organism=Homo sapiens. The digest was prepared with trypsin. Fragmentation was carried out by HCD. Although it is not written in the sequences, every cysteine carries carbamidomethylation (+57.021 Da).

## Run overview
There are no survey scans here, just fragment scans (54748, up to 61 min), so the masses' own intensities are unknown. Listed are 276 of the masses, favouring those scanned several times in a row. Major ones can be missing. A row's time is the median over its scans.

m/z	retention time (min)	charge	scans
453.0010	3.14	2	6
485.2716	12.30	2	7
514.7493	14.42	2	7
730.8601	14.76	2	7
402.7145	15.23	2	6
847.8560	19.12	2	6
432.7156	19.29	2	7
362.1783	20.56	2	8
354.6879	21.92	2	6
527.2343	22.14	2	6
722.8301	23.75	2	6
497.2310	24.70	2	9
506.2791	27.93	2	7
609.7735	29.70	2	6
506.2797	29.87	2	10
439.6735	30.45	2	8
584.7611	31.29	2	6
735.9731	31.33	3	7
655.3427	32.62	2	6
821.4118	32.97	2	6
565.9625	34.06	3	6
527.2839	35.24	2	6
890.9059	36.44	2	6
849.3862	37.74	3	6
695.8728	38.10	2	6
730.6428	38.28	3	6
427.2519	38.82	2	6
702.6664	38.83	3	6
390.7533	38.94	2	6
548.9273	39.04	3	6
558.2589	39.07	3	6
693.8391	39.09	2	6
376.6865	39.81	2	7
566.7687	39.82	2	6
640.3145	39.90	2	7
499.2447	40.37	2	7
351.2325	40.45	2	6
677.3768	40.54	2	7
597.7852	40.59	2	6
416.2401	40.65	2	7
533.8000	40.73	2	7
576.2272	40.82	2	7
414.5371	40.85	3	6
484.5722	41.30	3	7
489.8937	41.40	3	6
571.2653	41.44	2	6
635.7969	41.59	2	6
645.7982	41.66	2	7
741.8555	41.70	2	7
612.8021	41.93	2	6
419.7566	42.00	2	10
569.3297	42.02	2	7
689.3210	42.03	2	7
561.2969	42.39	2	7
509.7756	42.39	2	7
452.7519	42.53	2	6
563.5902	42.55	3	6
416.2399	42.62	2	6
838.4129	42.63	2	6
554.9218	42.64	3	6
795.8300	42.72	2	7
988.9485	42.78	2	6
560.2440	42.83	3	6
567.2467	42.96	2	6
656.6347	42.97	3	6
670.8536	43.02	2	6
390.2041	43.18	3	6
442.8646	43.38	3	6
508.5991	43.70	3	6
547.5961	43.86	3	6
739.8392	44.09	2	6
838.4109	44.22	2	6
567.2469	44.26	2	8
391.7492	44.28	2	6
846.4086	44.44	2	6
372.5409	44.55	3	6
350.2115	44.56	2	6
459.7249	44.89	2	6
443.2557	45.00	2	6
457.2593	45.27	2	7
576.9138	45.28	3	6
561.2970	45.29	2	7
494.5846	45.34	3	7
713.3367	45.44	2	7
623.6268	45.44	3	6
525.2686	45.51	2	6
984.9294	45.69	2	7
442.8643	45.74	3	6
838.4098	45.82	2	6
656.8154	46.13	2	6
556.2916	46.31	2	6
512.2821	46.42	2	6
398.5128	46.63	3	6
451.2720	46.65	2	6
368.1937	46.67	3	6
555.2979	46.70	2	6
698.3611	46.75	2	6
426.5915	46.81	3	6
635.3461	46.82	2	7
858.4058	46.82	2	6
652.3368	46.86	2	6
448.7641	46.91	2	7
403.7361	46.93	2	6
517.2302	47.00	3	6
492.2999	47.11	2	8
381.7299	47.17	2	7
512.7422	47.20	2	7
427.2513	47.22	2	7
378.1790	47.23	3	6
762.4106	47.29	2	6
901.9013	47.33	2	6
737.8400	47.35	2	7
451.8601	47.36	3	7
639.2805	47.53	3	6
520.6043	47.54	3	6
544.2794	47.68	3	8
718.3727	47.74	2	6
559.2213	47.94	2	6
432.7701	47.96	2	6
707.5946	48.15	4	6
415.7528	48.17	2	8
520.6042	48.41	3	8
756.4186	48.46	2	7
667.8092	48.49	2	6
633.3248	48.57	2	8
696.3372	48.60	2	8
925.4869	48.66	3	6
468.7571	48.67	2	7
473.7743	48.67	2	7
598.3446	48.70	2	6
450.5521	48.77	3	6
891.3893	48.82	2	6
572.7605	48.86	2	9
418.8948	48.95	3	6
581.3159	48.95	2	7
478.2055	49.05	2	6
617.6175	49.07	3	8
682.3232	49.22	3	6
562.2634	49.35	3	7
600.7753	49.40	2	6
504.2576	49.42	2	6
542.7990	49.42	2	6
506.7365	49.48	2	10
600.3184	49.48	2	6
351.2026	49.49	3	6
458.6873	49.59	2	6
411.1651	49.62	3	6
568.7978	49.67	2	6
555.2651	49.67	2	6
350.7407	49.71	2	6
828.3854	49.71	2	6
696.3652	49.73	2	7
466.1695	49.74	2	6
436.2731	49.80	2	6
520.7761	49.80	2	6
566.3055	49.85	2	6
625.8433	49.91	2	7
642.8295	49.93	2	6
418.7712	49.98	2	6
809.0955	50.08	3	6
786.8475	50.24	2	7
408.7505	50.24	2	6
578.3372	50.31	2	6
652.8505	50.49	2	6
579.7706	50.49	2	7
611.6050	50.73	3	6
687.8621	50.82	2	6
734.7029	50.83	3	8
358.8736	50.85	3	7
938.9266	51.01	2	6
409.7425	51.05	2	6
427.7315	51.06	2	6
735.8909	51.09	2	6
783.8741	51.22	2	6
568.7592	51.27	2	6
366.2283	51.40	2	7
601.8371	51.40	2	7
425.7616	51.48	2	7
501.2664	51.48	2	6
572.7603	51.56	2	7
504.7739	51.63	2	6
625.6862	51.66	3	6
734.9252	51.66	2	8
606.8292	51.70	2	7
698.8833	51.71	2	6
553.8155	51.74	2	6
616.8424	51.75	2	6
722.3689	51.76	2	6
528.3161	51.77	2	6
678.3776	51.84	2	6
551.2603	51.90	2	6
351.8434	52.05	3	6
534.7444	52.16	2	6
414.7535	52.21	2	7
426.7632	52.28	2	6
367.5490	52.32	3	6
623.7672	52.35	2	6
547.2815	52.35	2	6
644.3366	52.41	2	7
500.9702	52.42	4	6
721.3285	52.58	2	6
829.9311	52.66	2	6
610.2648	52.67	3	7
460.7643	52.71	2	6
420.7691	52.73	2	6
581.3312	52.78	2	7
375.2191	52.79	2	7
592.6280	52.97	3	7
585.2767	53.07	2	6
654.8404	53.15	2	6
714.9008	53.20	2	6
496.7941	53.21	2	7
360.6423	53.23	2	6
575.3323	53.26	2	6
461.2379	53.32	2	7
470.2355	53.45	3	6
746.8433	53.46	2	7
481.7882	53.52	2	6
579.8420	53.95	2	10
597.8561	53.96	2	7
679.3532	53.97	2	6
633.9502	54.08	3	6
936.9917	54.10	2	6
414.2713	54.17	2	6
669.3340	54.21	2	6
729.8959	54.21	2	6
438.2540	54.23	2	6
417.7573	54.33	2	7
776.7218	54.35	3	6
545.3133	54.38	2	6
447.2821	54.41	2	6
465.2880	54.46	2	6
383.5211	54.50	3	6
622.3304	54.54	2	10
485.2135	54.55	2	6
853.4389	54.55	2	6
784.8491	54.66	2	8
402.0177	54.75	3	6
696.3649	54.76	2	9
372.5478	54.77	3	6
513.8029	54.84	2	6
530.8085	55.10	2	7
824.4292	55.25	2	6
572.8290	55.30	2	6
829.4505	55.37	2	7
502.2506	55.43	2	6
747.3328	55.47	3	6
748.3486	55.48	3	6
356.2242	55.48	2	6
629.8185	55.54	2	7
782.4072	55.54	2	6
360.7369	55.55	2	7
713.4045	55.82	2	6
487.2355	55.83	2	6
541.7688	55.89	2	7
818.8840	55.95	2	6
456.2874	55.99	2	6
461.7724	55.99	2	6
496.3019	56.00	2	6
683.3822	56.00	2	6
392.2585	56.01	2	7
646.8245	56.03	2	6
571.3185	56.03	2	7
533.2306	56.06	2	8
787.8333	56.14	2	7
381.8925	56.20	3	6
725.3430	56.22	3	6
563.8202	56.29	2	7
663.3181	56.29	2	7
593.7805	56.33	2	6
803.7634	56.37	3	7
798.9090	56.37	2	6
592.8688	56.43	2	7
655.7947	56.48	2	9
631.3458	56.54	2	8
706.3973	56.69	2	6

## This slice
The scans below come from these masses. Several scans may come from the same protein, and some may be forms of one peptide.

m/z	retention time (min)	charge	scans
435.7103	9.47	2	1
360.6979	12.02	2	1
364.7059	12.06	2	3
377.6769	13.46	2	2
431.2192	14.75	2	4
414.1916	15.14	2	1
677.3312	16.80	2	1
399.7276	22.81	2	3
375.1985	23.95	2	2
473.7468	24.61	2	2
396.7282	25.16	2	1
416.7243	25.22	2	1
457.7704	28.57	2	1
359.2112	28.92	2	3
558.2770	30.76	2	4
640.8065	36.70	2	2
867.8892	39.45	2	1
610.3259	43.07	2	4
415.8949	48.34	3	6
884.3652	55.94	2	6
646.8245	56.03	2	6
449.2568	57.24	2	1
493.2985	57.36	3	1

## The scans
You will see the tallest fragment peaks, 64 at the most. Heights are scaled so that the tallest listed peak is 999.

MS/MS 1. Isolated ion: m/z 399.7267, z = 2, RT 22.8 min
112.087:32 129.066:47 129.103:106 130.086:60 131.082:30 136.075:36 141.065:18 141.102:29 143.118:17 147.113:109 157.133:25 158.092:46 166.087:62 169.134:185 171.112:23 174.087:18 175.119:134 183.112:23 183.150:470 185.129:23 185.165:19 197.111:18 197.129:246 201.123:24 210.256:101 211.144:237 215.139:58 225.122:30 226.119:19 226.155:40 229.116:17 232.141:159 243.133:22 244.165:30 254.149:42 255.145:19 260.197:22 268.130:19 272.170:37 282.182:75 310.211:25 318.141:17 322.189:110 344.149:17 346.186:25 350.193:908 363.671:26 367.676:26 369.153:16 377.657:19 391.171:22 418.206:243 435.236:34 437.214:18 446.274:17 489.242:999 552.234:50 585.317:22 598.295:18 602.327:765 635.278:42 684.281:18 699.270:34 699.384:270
Ions assigned: 175.119 -> y1+ +R, 232.141 -> y2+ +G, 418.206 -> y4+ +GE, 489.242 -> y5+ +A, 602.327 -> y6+ +L, 699.384 -> y7+ +P, 350.193 -> y7++, 197.129 -> b2+ +VP, 310.211 -> b3+ +L, 158.092 -> y1-NH3+, 169.134 -> a2+, 129.066 -> internal-AG, 157.133 -> internal-LA-CO, 183.150 -> internal-PL-CO, 185.129 -> internal-LA, 211.144 -> internal-PL, 282.182 -> internal-PLA, 112.087 -> immonium R-NH3
Hits:
#1 VPLAGEGR: confident
From: Large ribosomal subunit protein bL9m (MRPL9, Q9BYD2)

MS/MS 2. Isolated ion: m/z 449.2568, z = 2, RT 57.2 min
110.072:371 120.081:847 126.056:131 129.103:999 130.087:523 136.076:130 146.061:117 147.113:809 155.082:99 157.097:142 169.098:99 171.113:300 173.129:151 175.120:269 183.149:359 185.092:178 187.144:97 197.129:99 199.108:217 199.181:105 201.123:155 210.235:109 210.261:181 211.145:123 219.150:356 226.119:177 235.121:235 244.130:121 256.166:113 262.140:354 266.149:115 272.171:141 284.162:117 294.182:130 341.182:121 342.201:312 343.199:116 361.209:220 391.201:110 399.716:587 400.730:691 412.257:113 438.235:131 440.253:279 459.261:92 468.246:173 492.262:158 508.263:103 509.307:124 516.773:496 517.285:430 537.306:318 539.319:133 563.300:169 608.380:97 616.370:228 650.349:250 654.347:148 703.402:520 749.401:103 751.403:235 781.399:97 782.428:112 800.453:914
Ions assigned: 147.113 -> y1+ +K, 262.140 -> y2+ +D, 361.209 -> y3+ +V, 616.370 -> y6+ +VGV, 703.402 -> y7+ +S, 800.453 -> y8+ +P, 400.730 -> y8++, 438.235 -> b5+, 537.306 -> b6+ +V, 751.403 -> b8+ +VD, 129.103 -> y1-H2O+, 130.087 -> y1-NH3+, 244.130 -> y2-H2O+, 343.199 -> y3-H2O+, 509.307 -> a6+, 440.253 -> prec-H2O++, 256.166 -> internal-VGV, 266.149 -> internal-PSV-H2O, 284.162 -> internal-PSV, 341.182 -> internal-PSVG, 539.319 -> internal-PSVGVV
Hits:
#1 PPSVGVVDK: confident
From: SERPINE1 mRNA-binding protein 1 (SERBP1, Q8NC51)

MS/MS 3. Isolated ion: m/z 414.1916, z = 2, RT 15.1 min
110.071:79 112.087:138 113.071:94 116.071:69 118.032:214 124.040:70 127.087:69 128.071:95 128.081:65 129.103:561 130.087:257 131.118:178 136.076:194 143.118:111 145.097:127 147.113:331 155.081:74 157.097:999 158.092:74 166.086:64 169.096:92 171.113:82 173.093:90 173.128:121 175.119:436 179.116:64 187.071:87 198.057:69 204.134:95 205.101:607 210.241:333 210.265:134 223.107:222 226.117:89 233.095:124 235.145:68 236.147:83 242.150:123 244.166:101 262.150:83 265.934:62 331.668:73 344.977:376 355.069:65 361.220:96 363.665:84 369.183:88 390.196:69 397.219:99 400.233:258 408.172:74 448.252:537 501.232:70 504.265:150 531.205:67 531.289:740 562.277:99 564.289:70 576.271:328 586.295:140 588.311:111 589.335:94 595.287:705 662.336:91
Ions assigned: 175.119 -> y1+ +R, 262.150 -> y2+ +S, 361.220 -> y3+ +V, 448.252 -> y4+ +S, 595.287 -> y5+ +M[Oxidation], 363.665 -> y6++ +M, 233.095 -> b2+ +TM, 158.092 -> y1-NH3+, 531.289 -> y5-CH4SO+, 331.668 -> y6-CH4SO++, 205.101 -> a2+, 112.087 -> immonium R-NH3
Hits:
#1 TMM[Oxidation]SVSR: confident
From: Nuclear nucleic acid-binding protein C1D (C1D, Q13901)

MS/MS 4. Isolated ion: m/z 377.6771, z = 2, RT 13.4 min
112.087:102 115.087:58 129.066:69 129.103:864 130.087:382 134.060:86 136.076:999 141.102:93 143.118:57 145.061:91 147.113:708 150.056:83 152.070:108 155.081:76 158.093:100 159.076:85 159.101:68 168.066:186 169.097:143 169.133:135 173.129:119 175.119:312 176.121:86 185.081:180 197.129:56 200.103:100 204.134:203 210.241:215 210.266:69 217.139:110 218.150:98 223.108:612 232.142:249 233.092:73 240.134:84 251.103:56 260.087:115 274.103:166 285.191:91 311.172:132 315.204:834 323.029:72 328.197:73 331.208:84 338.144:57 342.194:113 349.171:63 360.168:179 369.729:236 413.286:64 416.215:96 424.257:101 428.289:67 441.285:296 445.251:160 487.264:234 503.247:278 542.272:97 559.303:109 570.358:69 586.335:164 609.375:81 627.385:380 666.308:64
Ions assigned: 147.113 -> y1+ +K, 204.134 -> y2+ +G, 416.215 -> y4+ +PD, 503.247 -> y5+ +S, 666.308 -> y6+ +Y, 251.103 -> b2+ +SY, 129.103 -> y1-H2O+, 130.087 -> y1-NH3+, 233.092 -> b2-H2O+, 223.108 -> a2+, 136.076 -> immonium Y
Hits:
#1 SYSPDGK at M+1: probable
From: Matrin-3 (MATR3, P43243)

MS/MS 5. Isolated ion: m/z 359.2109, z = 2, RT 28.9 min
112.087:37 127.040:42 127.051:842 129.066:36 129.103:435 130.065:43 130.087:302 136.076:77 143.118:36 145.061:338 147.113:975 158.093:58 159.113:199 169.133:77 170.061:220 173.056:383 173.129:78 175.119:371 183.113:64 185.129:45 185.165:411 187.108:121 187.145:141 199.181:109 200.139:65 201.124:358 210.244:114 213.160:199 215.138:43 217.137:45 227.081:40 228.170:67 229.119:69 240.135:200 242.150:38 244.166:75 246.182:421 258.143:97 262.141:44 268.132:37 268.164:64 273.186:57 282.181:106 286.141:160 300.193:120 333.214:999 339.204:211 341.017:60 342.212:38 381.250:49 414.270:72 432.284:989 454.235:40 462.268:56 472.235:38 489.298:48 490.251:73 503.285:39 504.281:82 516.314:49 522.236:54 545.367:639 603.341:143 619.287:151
Ions assigned: 147.113 -> y1+ +K, 246.182 -> y2+ +V, 333.214 -> y3+ +S, 432.284 -> y4+ +V, 545.367 -> y5+ +L, 273.186 -> y5++, 173.056 -> b2+ +GD, 286.141 -> b3+ +L, 129.103 -> y1-H2O+, 130.087 -> y1-NH3+, 228.170 -> y2-H2O+, 414.270 -> y4-H2O+, 268.132 -> b3-H2O+, 454.235 -> b5-H2O+, 145.061 -> a2+, 258.143 -> a3+, 159.113 -> internal-VS-CO, 185.165 -> internal-LV-CO, 187.108 -> internal-VS, 201.124 -> internal-DL-CO, 213.160 -> internal-LV, 229.119 -> internal-DL, 282.181 -> internal-LVS-H2O, 300.193 -> internal-LVS
Hits:
#1 GDLVSVK: confident
From: Large ribosomal subunit protein bL9m (MRPL9, Q9BYD2)

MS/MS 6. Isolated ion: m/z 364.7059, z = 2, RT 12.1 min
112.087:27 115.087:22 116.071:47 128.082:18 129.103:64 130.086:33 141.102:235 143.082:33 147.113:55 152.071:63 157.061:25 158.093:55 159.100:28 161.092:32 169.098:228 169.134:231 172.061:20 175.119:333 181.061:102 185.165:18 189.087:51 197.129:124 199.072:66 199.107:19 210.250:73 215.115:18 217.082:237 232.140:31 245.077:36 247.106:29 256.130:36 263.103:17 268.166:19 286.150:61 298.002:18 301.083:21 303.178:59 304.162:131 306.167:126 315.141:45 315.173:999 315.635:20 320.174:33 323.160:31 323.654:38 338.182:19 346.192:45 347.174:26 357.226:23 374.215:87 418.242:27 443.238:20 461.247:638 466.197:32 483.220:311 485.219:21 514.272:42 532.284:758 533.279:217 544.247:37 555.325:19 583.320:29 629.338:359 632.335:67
Ions assigned: 175.119 -> y1+ +R, 232.140 -> y2+ +G, 303.178 -> y3+ +A, 374.215 -> y4+ +A, 461.247 -> y5+ +S, 532.284 -> y6+ +A, 629.338 -> y7+ +P, 315.173 -> y7++, 197.129 -> b2+ +VP, 268.166 -> b3+ +A, 158.093 -> y1-NH3+, 215.115 -> y2-NH3+, 286.150 -> y3-NH3+, 443.238 -> y5-H2O+, 514.272 -> y6-H2O+, 306.167 -> y7-H2O++, 169.134 -> a2+, 115.087 -> internal-AA-CO, 141.102 -> internal-PA-CO, 143.082 -> internal-AA, 169.098 -> internal-PA, 256.130 -> internal-PAS, 112.087 -> immonium R-NH3
Hits:
#1 VPASAAGR: confident
From: Insulin-like growth factor 2 mRNA-binding protein 1 (IGF2BP1, Q9NZI8)

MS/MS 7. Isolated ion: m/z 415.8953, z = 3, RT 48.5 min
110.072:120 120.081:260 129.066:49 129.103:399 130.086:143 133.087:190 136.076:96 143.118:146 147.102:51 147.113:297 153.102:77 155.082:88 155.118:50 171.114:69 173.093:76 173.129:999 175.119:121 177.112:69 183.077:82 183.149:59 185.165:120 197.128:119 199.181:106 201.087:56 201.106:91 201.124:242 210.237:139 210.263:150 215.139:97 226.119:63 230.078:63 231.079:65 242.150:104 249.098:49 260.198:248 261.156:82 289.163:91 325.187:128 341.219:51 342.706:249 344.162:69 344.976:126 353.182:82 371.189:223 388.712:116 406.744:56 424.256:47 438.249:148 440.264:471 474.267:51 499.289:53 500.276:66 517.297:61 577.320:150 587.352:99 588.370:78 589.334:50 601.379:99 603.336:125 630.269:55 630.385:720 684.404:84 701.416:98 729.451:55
Ions assigned: 175.119 -> y1+ +R, 440.264 -> y4+ +PPA, 577.320 -> y5+ +H, 289.163 -> y5++, 388.712 -> y7++ +AQ, 438.249 -> y8++ +V, 201.087 -> b2+ +EA, 371.189 -> b4+ +GL, 183.077 -> b2-H2O+, 353.182 -> b4-H2O+, 173.093 -> a2+, 110.072 -> immonium H
Hits:
#1 EAGLVAQHPPAR: confident
From: Protein cholesin (CHLSN, Q9BRJ6)

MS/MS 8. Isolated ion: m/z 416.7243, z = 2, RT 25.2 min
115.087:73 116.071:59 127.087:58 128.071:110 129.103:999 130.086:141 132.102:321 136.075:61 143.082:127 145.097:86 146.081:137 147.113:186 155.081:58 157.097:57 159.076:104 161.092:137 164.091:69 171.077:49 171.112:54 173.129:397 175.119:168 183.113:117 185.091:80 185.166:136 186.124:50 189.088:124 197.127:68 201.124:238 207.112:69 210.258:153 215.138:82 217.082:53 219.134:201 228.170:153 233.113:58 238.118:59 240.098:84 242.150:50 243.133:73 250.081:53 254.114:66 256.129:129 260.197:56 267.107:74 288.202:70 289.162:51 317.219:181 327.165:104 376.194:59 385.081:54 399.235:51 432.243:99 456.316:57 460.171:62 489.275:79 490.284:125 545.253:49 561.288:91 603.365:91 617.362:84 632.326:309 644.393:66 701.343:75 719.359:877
Ions assigned: 147.113 -> y1+ +K, 260.197 -> y2+ +L, 317.219 -> y3+ +G, 432.243 -> y4+ +D, 561.288 -> y5+ +E, 632.326 -> y6+ +A, 719.359 -> y7+ +S, 201.124 -> b2+ +IS, 129.103 -> y1-H2O+, 130.086 -> y1-NH3+, 701.343 -> y7-H2O+, 183.113 -> b2-H2O+, 173.129 -> a2+
Hits:
#1 ISAEDGLK: confident
From: Cyclin-dependent kinase 11A (CDK11A, Q9UQ88) (or a close relative)

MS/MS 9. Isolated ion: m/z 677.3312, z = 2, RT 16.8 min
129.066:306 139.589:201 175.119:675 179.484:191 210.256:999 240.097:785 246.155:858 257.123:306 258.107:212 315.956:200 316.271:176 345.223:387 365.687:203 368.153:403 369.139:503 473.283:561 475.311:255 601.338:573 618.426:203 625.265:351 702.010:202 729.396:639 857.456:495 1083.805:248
Ions assigned: 175.119 -> y1+ +R, 246.155 -> y2+ +A, 345.223 -> y3+ +V, 473.283 -> y4+ +Q, 601.338 -> y5+ +Q, 729.396 -> y6+ +Q, 857.456 -> y7+ +Q, 240.097 -> b2+ +[Gln->pyro-Glu]-QQ, 369.139 -> b3+ +E, 257.123 -> internal-QQ, 258.107 -> internal-QE
Hits:
#1 [Gln->pyro-Glu]-QQEQQQQQVAR: confident
From: Golgi integral membrane protein 4 (GOLIM4, O00461)

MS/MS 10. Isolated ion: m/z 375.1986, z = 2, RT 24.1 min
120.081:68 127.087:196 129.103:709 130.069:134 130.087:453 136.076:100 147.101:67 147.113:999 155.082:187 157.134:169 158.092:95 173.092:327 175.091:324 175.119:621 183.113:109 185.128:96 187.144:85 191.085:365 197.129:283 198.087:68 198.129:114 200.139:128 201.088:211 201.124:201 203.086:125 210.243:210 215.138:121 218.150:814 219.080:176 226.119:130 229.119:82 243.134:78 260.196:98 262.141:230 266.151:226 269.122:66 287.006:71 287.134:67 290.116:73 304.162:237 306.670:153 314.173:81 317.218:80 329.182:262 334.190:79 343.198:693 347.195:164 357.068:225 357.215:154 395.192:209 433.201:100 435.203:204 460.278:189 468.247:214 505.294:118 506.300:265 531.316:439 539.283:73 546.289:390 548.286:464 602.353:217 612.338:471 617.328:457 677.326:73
Ions assigned: 147.113 -> y1+ +K, 218.150 -> y2+ +A, 347.195 -> y3+ +E, 460.278 -> y4+ +L, 531.316 -> y5+ +A, 602.353 -> y6+ +A, 219.080 -> b2+ +M[Oxidation]A, 290.116 -> b3+ +A, 129.103 -> y1-H2O+, 130.087 -> y1-NH3+, 200.139 -> y2-H2O+, 201.124 -> y2-NH3+, 329.182 -> y3-H2O+, 155.082 -> b2-CH4SO+, 226.119 -> b3-CH4SO+, 468.247 -> b5-CH4SO+, 539.283 -> b6-CH4SO+, 191.085 -> a2+, 343.198 -> prec-CH4SO++, 314.173 -> internal-ALE
Hits:
#1 M[Oxidation]AALEAK: confident
From: Lupus La protein (SSB, P05455)

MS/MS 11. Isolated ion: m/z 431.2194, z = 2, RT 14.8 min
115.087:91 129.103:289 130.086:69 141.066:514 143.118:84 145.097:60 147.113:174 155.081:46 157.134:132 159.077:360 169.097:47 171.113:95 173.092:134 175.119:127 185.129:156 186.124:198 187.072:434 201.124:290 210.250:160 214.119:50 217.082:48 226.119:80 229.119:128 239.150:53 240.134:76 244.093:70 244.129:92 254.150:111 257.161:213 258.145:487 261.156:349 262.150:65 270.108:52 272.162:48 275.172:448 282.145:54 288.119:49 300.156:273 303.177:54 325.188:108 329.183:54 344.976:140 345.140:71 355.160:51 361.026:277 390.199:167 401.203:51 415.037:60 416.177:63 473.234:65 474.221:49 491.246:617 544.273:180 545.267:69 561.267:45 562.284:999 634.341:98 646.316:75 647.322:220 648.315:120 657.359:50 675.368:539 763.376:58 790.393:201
Ions assigned: 147.113 -> y1+ +K, 275.172 -> y2+ +Q, 390.199 -> y3+ +D, 491.246 -> y4+ +T, 562.284 -> y5+ +A, 675.368 -> y6+ +L, 790.393 -> y7+ +D, 187.072 -> b2+ +AD, 300.156 -> b3+ +L, 129.103 -> y1-H2O+, 130.086 -> y1-NH3+, 257.161 -> y2-H2O+, 258.145 -> y2-NH3+, 473.234 -> y4-H2O+, 474.221 -> y4-NH3+, 544.273 -> y5-H2O+, 657.359 -> y6-H2O+, 329.183 -> y6-H2O++, 282.145 -> b3-H2O+, 159.077 -> a2+, 272.162 -> a3+, 145.097 -> internal-AT-CO, 155.081 -> internal-AT-H2O, 157.134 -> internal-LA-CO, 173.092 -> internal-AT, 185.129 -> internal-LA, 201.124 -> internal-DL-CO, 217.082 -> internal-TD, 229.119 -> internal-DL, 244.093 -> internal-DQ, 270.108 -> internal-ATD-H2O, 288.119 -> internal-ATD, 345.140 -> internal-TDQ, 401.203 -> internal-DLAT, 416.177 -> internal-ATDQ
Hits:
#1 ADLATDQK: confident
From: Bystin (BYSL, Q13895)

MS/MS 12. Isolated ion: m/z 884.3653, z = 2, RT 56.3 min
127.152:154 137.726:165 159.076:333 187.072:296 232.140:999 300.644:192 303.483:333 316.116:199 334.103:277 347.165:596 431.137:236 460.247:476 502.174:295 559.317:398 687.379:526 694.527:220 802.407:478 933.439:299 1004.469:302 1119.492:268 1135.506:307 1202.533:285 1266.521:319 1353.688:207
Ions assigned: 232.140 -> y2+ +GR, 347.165 -> y3+ +D, 460.247 -> y4+ +L, 559.317 -> y5+ +V, 687.379 -> y7+ +GA, 802.407 -> y8+ +D, 933.439 -> y9+ +M, 1004.469 -> y10+ +A, 1119.492 -> y11+ +D, 1266.521 -> y12+ +M[Oxidation], 187.072 -> b2+ +DA, 316.116 -> b3+ +E, 431.137 -> b4+ +D, 502.174 -> b5+ +A, 1202.533 -> y12-CH4SO+, 159.076 -> a2+, 334.103 -> internal-DAM[Oxidation]
Hits:
#1 DAEDAM[Oxidation]DAMDGAVLDGR: confident
From: Serine/arginine-rich splicing factor 2 (SRSF2, Q01130)

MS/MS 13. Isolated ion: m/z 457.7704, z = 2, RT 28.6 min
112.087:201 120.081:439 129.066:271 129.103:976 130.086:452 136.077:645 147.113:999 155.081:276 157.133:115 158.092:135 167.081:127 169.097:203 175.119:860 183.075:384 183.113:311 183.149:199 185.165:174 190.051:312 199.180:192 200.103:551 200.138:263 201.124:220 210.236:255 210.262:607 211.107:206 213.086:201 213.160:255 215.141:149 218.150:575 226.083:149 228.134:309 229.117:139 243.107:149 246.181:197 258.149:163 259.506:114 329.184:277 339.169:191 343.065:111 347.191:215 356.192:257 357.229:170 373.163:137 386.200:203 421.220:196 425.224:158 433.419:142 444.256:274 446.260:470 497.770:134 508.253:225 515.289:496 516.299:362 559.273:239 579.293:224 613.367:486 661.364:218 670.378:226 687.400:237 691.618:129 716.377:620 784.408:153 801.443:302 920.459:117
Ions assigned: 147.113 -> y1+ +K, 218.150 -> y2+ +A, 347.191 -> y3+ +E, 446.260 -> y4+ +V, 687.400 -> y6+ +QL, 801.443 -> y7+ +N, 228.134 -> b2+ +LN, 356.192 -> b3+ +Q, 129.103 -> y1-H2O+, 130.086 -> y1-NH3+, 201.124 -> y2-NH3+, 329.184 -> y3-H2O+, 670.378 -> y6-NH3+, 211.107 -> b2-NH3+, 339.169 -> b3-NH3+, 200.138 -> a2+
Hits:
#1 LNQLVEAK: confident
From: Cell division cycle protein 23 homolog (CDC23, Q9UJX2)

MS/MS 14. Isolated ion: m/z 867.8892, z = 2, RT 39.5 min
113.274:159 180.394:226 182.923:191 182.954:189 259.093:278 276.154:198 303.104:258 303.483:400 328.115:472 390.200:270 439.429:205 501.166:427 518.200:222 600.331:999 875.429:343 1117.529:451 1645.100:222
Ions assigned: 276.154 -> y2+ +EK, 390.200 -> y3+ +N, 600.331 -> y5+ +PL, 875.429 -> y7+ +M[Oxidation]Q, 1117.529 -> y9+ +NQ, 303.104 -> b2+ +[Acetyl]-ME, 501.166 -> b4-H2O+, 259.093 -> internal-EE, 518.200 -> internal-NQM[Oxidation]Q
Hits:
#1 [Acetyl]-MEESVNQM[Oxidation]QPLNEK: probable
From: RNA-binding protein RO60 (RO60, P10155)

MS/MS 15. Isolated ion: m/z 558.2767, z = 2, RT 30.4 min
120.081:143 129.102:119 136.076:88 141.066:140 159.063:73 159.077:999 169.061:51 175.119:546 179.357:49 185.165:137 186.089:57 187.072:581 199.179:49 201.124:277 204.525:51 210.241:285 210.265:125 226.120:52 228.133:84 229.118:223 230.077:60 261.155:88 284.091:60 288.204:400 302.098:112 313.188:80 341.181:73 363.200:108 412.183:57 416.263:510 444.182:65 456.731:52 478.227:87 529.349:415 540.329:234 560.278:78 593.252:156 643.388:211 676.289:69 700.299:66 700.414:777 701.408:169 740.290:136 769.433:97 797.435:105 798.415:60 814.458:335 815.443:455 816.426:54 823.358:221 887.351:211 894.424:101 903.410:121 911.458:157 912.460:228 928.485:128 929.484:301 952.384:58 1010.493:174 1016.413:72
Ions assigned: 175.119 -> y1+ +R, 288.204 -> y2+ +L, 416.263 -> y3+ +Q, 529.349 -> y4+ +L, 643.388 -> y5+ +N, 700.414 -> y6+ +G, 815.443 -> y7+ +N[Deamidated], 929.484 -> y8+ +N, 187.072 -> b2+ +DA, 700.299 -> b7+, 798.415 -> y7-NH3+, 912.460 -> y8-NH3+, 456.731 -> y8-NH3++, 169.061 -> b2-H2O+, 284.091 -> b3-NH3+, 159.077 -> a2+, 186.089 -> internal-AN, 228.133 -> internal-NL, 230.077 -> internal-NN[Deamidated]
Hits:
#1 DANN[Deamidated]GNLQLR: likely
#2 DAN[Deamidated]NGNLQLR: unlikely
From: Lupus La protein (SSB, P05455)

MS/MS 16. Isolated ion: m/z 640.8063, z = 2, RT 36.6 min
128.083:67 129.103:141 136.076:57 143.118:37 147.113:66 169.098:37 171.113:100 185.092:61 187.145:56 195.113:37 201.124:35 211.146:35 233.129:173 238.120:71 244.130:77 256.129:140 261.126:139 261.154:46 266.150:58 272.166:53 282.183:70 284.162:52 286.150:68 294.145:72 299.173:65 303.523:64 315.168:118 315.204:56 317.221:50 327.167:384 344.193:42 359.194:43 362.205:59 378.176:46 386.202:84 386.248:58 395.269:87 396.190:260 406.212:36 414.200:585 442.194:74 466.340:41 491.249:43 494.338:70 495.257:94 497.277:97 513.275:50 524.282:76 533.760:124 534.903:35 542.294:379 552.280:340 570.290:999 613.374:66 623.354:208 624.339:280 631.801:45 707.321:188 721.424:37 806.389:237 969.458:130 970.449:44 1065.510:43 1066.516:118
Ions assigned: 147.113 -> y1+ +K, 261.154 -> y3+ +GG, 362.205 -> y4+ +T, 491.249 -> y5+ +E, 707.321 -> y7+ +TD, 806.389 -> y8+ +V, 969.458 -> y9+ +Y, 1066.516 -> y10+ +P, 533.760 -> y10++, 129.103 -> y1-H2O+, 244.130 -> y3-NH3+, 344.193 -> y4-H2O+, 294.145 -> b3-H2O+, 284.162 -> a3+, 631.801 -> prec-H2O++, 136.076 -> immonium Y
Hits:
#1 [Acetyl]-ATPYVTDETGGK: confident
From: Isoform 2 of Partner of Y14 and mago (PYM1, Q9BRP8-2)

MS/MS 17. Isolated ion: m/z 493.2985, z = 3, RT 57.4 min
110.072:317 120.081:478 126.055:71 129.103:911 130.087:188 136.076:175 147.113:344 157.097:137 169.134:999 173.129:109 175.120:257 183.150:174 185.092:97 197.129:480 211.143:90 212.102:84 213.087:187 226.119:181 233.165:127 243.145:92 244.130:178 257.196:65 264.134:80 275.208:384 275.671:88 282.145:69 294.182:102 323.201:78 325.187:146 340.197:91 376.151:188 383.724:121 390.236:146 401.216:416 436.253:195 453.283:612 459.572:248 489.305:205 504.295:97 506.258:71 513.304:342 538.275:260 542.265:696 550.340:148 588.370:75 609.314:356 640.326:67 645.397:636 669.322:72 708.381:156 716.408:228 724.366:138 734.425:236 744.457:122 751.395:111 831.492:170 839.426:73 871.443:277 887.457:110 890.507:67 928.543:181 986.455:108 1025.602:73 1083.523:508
Ions assigned: 147.113 -> y1+ +K, 275.208 -> y2+ +K, 390.236 -> y3+ +D, 489.305 -> y4+ +V, 588.370 -> y5+ +V, 645.397 -> y6+ +G, 323.201 -> y6++, 744.457 -> y7+ +V, 831.492 -> y8+ +S, 928.543 -> y9+ +P, 1025.602 -> y10+ +P, 513.304 -> y10++, 243.145 -> b2+ +KN, 340.197 -> b3+ +P, 453.283 -> b4+ +L, 550.340 -> b5+ +P, 275.671 -> b5++, 734.425 -> b7+ +PS, 890.507 -> b9+ +VG, 129.103 -> y1-H2O+, 130.087 -> y1-NH3+, 257.196 -> y2-H2O+, 504.295 -> y10-H2O++, 226.119 -> b2-NH3+, 436.253 -> b4-NH3+, 716.408 -> b7-H2O+, 244.130 -> internal-SVG, 264.134 -> internal-PPS-H2O, 282.145 -> internal-PPS, 325.187 -> internal-NPL
Hits:
#1 KNPLPPSVGVVDKK: confident
From: SERPINE1 mRNA-binding protein 1 (SERBP1, Q8NC51)

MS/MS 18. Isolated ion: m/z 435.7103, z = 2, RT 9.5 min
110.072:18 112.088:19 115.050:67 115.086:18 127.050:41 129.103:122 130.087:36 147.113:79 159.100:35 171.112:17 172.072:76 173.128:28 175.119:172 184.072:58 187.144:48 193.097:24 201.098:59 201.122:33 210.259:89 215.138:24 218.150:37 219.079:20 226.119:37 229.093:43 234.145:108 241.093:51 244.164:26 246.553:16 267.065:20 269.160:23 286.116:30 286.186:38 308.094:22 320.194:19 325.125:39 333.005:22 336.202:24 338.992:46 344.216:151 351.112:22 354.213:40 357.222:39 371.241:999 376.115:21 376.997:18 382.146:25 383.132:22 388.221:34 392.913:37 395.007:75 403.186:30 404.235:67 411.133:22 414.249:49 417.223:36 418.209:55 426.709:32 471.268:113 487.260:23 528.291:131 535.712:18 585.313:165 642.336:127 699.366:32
Ions assigned: 286.186 -> y2+ +PR[Methyl], 357.222 -> y3+ +A, 414.249 -> y4+ +G, 471.268 -> y5+ +G, 528.291 -> y6+ +G, 585.313 -> y7+ +G, 642.336 -> y8+ +G, 699.366 -> y9+ +G, 115.050 -> b2+ +GG, 172.072 -> b3+ +G, 229.093 -> b4+ +G, 286.116 -> b5+ +G, 269.160 -> y2-NH3+, 325.125 -> b6-H2O+, 382.146 -> b7-H2O+, 201.098 -> a4+, 426.709 -> prec-H2O++, 226.119 -> internal-GAP
Hits:
#1 GGGGGGGGGAPR[Methyl]: likely
From: Serine/arginine-rich splicing factor 1 (SRSF1, Q07955), if the peptide is right

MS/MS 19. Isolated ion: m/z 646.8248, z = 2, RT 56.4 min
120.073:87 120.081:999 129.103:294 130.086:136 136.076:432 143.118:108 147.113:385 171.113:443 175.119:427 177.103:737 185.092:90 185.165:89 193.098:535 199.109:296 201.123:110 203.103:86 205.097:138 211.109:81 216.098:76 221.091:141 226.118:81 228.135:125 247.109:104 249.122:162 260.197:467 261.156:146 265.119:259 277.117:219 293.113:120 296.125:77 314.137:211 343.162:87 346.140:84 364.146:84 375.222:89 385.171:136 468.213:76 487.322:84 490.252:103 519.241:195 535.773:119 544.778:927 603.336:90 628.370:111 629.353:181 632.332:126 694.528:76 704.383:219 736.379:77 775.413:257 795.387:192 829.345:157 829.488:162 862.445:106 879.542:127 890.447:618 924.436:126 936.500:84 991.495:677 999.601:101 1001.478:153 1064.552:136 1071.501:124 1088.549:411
Ions assigned: 147.113 -> y1+ +K, 260.197 -> y2+ +I, 375.222 -> y3+ +D, 490.252 -> y4+ +D, 603.336 -> y5+ +L, 704.383 -> y6+ +T, 775.413 -> y7+ +A, 890.447 -> y8+ +D, 991.495 -> y9+ +T, 1088.549 -> y10+ +P, 544.778 -> y10++, 205.097 -> b2+ +GF, 129.103 -> y1-H2O+, 130.086 -> y1-NH3+, 535.773 -> y10-H2O++, 177.103 -> a2+, 171.113 -> internal-PT-CO, 199.109 -> internal-PT, 296.125 -> internal-PTD-H2O, 314.137 -> internal-PTD, 385.171 -> internal-PTDA, 120.081 -> immonium F
Hits:
#1 GFPTDATLDDIK: confident
From: Lupus La protein (SSB, P05455)
Likely co-fragmented peptide: GYFEYIEENK [z=2] - 221.091 -> b2+, 261.156 -> y2+, 519.241 -> y4+, 795.387 -> y6+, 924.436 -> y7+, 1071.501 -> y8+

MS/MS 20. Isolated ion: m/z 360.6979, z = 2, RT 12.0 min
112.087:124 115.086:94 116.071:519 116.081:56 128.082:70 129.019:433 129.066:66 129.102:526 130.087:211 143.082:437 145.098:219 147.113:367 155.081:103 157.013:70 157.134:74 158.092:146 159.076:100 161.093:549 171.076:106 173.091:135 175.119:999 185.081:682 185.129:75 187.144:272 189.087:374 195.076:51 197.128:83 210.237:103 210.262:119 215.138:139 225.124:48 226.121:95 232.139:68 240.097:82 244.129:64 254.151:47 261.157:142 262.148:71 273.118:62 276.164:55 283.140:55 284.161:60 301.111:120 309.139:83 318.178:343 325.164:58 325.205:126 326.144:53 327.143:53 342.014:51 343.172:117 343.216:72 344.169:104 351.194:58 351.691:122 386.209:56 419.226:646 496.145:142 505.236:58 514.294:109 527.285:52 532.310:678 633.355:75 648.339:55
Ions assigned: 147.113 -> y1+ +K, 261.157 -> y2+ +N, 318.178 -> y3+ +G, 419.226 -> y4+ +T, 532.310 -> y5+ +L, 633.355 -> y6+ +T, 189.087 -> b2+ +ST, 129.102 -> y1-H2O+, 130.087 -> y1-NH3+, 244.129 -> y2-NH3+, 514.294 -> y5-H2O+, 171.076 -> b2-H2O+, 284.161 -> b3-H2O+, 161.093 -> a2+, 351.691 -> prec-H2O++, 273.118 -> internal-TGN
Hits:
#1 STLTGNK: confident
From: Ribosome biogenesis protein WDR12 (WDR12, Q9GZL7)

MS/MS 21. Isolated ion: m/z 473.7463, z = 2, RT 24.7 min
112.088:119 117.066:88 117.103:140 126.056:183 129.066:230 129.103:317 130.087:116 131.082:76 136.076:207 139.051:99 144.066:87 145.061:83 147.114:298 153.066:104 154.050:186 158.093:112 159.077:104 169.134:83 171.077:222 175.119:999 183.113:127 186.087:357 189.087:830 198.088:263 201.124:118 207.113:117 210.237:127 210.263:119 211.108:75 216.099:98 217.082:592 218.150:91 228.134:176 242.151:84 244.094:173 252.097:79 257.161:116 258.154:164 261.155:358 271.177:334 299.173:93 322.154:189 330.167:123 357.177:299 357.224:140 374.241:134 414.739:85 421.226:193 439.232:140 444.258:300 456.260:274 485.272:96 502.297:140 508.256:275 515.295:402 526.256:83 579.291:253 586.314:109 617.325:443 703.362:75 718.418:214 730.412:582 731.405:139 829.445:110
Ions assigned: 147.114 -> y1+ +K, 261.155 -> y2+ +N, 374.241 -> y3+ +I, 502.297 -> y4+ +Q, 617.325 -> y5+ +D, 730.412 -> y6+ +I, 217.082 -> b2+ +SE, 330.167 -> b3+ +I, 129.103 -> y1-H2O+, 130.087 -> y1-NH3+, 485.272 -> y4-NH3+, 421.226 -> y7-H2O++, 189.087 -> a2+, 357.177 -> internal-IDQ
Hits:
#1 SEIDQINK: confident
From: Cyclin-dependent kinase 11A (CDK11A, Q9UQ88) (or a close relative)

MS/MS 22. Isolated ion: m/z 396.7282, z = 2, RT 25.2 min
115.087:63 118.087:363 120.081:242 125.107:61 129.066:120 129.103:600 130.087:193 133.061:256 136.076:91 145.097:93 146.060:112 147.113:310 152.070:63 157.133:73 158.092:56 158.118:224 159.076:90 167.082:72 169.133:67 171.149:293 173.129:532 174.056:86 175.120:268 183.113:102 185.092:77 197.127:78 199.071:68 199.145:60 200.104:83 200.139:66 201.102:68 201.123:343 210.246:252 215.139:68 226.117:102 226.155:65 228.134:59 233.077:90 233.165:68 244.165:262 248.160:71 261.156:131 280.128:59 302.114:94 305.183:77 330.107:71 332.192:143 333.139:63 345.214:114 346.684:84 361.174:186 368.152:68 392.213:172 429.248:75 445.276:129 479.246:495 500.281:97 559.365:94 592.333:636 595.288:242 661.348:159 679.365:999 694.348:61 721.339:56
Ions assigned: 147.113 -> y1+ +K, 248.160 -> y2+ +T, 305.183 -> y3+ +G, 392.213 -> y4+ +S, 479.246 -> y5+ +S, 592.333 -> y6+ +L, 679.365 -> y7+ +S, 201.123 -> b2+ +LS, 129.103 -> y1-H2O+, 130.087 -> y1-NH3+, 661.348 -> y7-H2O+, 183.113 -> b2-H2O+, 173.129 -> a2+, 333.139 -> internal-SSGT
Hits:
#1 LSLSSGTK: confident
From: Serine/threonine-protein phosphatase 4 regulatory subunit 3A (PPP4R3A, Q6IN85)

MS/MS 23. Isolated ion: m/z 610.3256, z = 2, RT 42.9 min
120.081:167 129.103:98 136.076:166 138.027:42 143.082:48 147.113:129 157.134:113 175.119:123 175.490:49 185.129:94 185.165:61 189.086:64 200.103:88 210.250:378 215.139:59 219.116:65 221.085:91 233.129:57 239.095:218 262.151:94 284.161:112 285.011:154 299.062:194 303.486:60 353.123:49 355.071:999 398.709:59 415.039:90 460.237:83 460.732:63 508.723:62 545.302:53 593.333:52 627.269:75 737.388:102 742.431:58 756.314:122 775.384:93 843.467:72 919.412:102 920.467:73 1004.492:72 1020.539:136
Ions assigned: none
Hits: none found

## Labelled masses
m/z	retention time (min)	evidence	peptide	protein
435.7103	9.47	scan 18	GGGGGGGGGAPR[Methyl] (uncertain)	SRSF1, if the peptide is right
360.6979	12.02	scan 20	STLTGNK	WDR12
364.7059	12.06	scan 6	VPASAAGR	IGF2BP1
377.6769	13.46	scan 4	SYSPDGK at M+1	MATR3
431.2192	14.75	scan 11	ADLATDQK	BYSL
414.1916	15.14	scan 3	TMM[Oxidation]SVSR	C1D
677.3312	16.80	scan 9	[Gln->pyro-Glu]-QQEQQQQQVAR	GOLIM4
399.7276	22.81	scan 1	VPLAGEGR	MRPL9
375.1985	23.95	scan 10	M[Oxidation]AALEAK	SSB
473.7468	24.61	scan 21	SEIDQINK	CDK11A (or a close relative)
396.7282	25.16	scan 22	LSLSSGTK	PPP4R3A
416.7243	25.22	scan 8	ISAEDGLK	CDK11A (or a close relative)
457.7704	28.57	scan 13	LNQLVEAK	CDC23
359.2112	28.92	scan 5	GDLVSVK	MRPL9
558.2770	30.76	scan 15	DANN[Deamidated]GNLQLR (site uncertain)	SSB
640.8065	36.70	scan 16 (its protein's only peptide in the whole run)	[Acetyl]-ATPYVTDETGGK	PYM1 (rests on one peptide)
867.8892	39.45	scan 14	[Acetyl]-MEESVNQM[Oxidation]QPLNEK	RO60
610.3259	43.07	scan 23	unknown	-
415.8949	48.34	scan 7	EAGLVAQHPPAR	CHLSN
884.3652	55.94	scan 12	DAEDAM[Oxidation]DAMDGAVLDGR	SRSF2
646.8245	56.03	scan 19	GFPTDATLDDIK	SSB
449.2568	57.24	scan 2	PPSVGVVDK	SERBP1
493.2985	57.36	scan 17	KNPLPPSVGVVDKK	SERBP1

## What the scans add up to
- Scans 1 and 5: 2 peptides of Large ribosomal subunit protein bL9m (MRPL9, Q9BYD2). These scans cover residues 62-69 and 109-115 of its 267 residues.
- Scans 2 and 17: 2 peptides of SERPINE1 mRNA-binding protein 1 (SERBP1, Q8NC51). These scans cover residues 79-92 of its 408 residues.
- Scans 8 and 21: 2 peptides of Cyclin-dependent kinase 11A (CDK11A, Q9UQ88). These scans cover residues 630-637 and 700-707 of its 783 residues. Each could also come from a close relative.
- Scans 10, 15 and 19: 3 peptides of Lupus La protein (SSB, P05455). These scans cover residues 10-16, 117-128 and 288-297 of its 408 residues.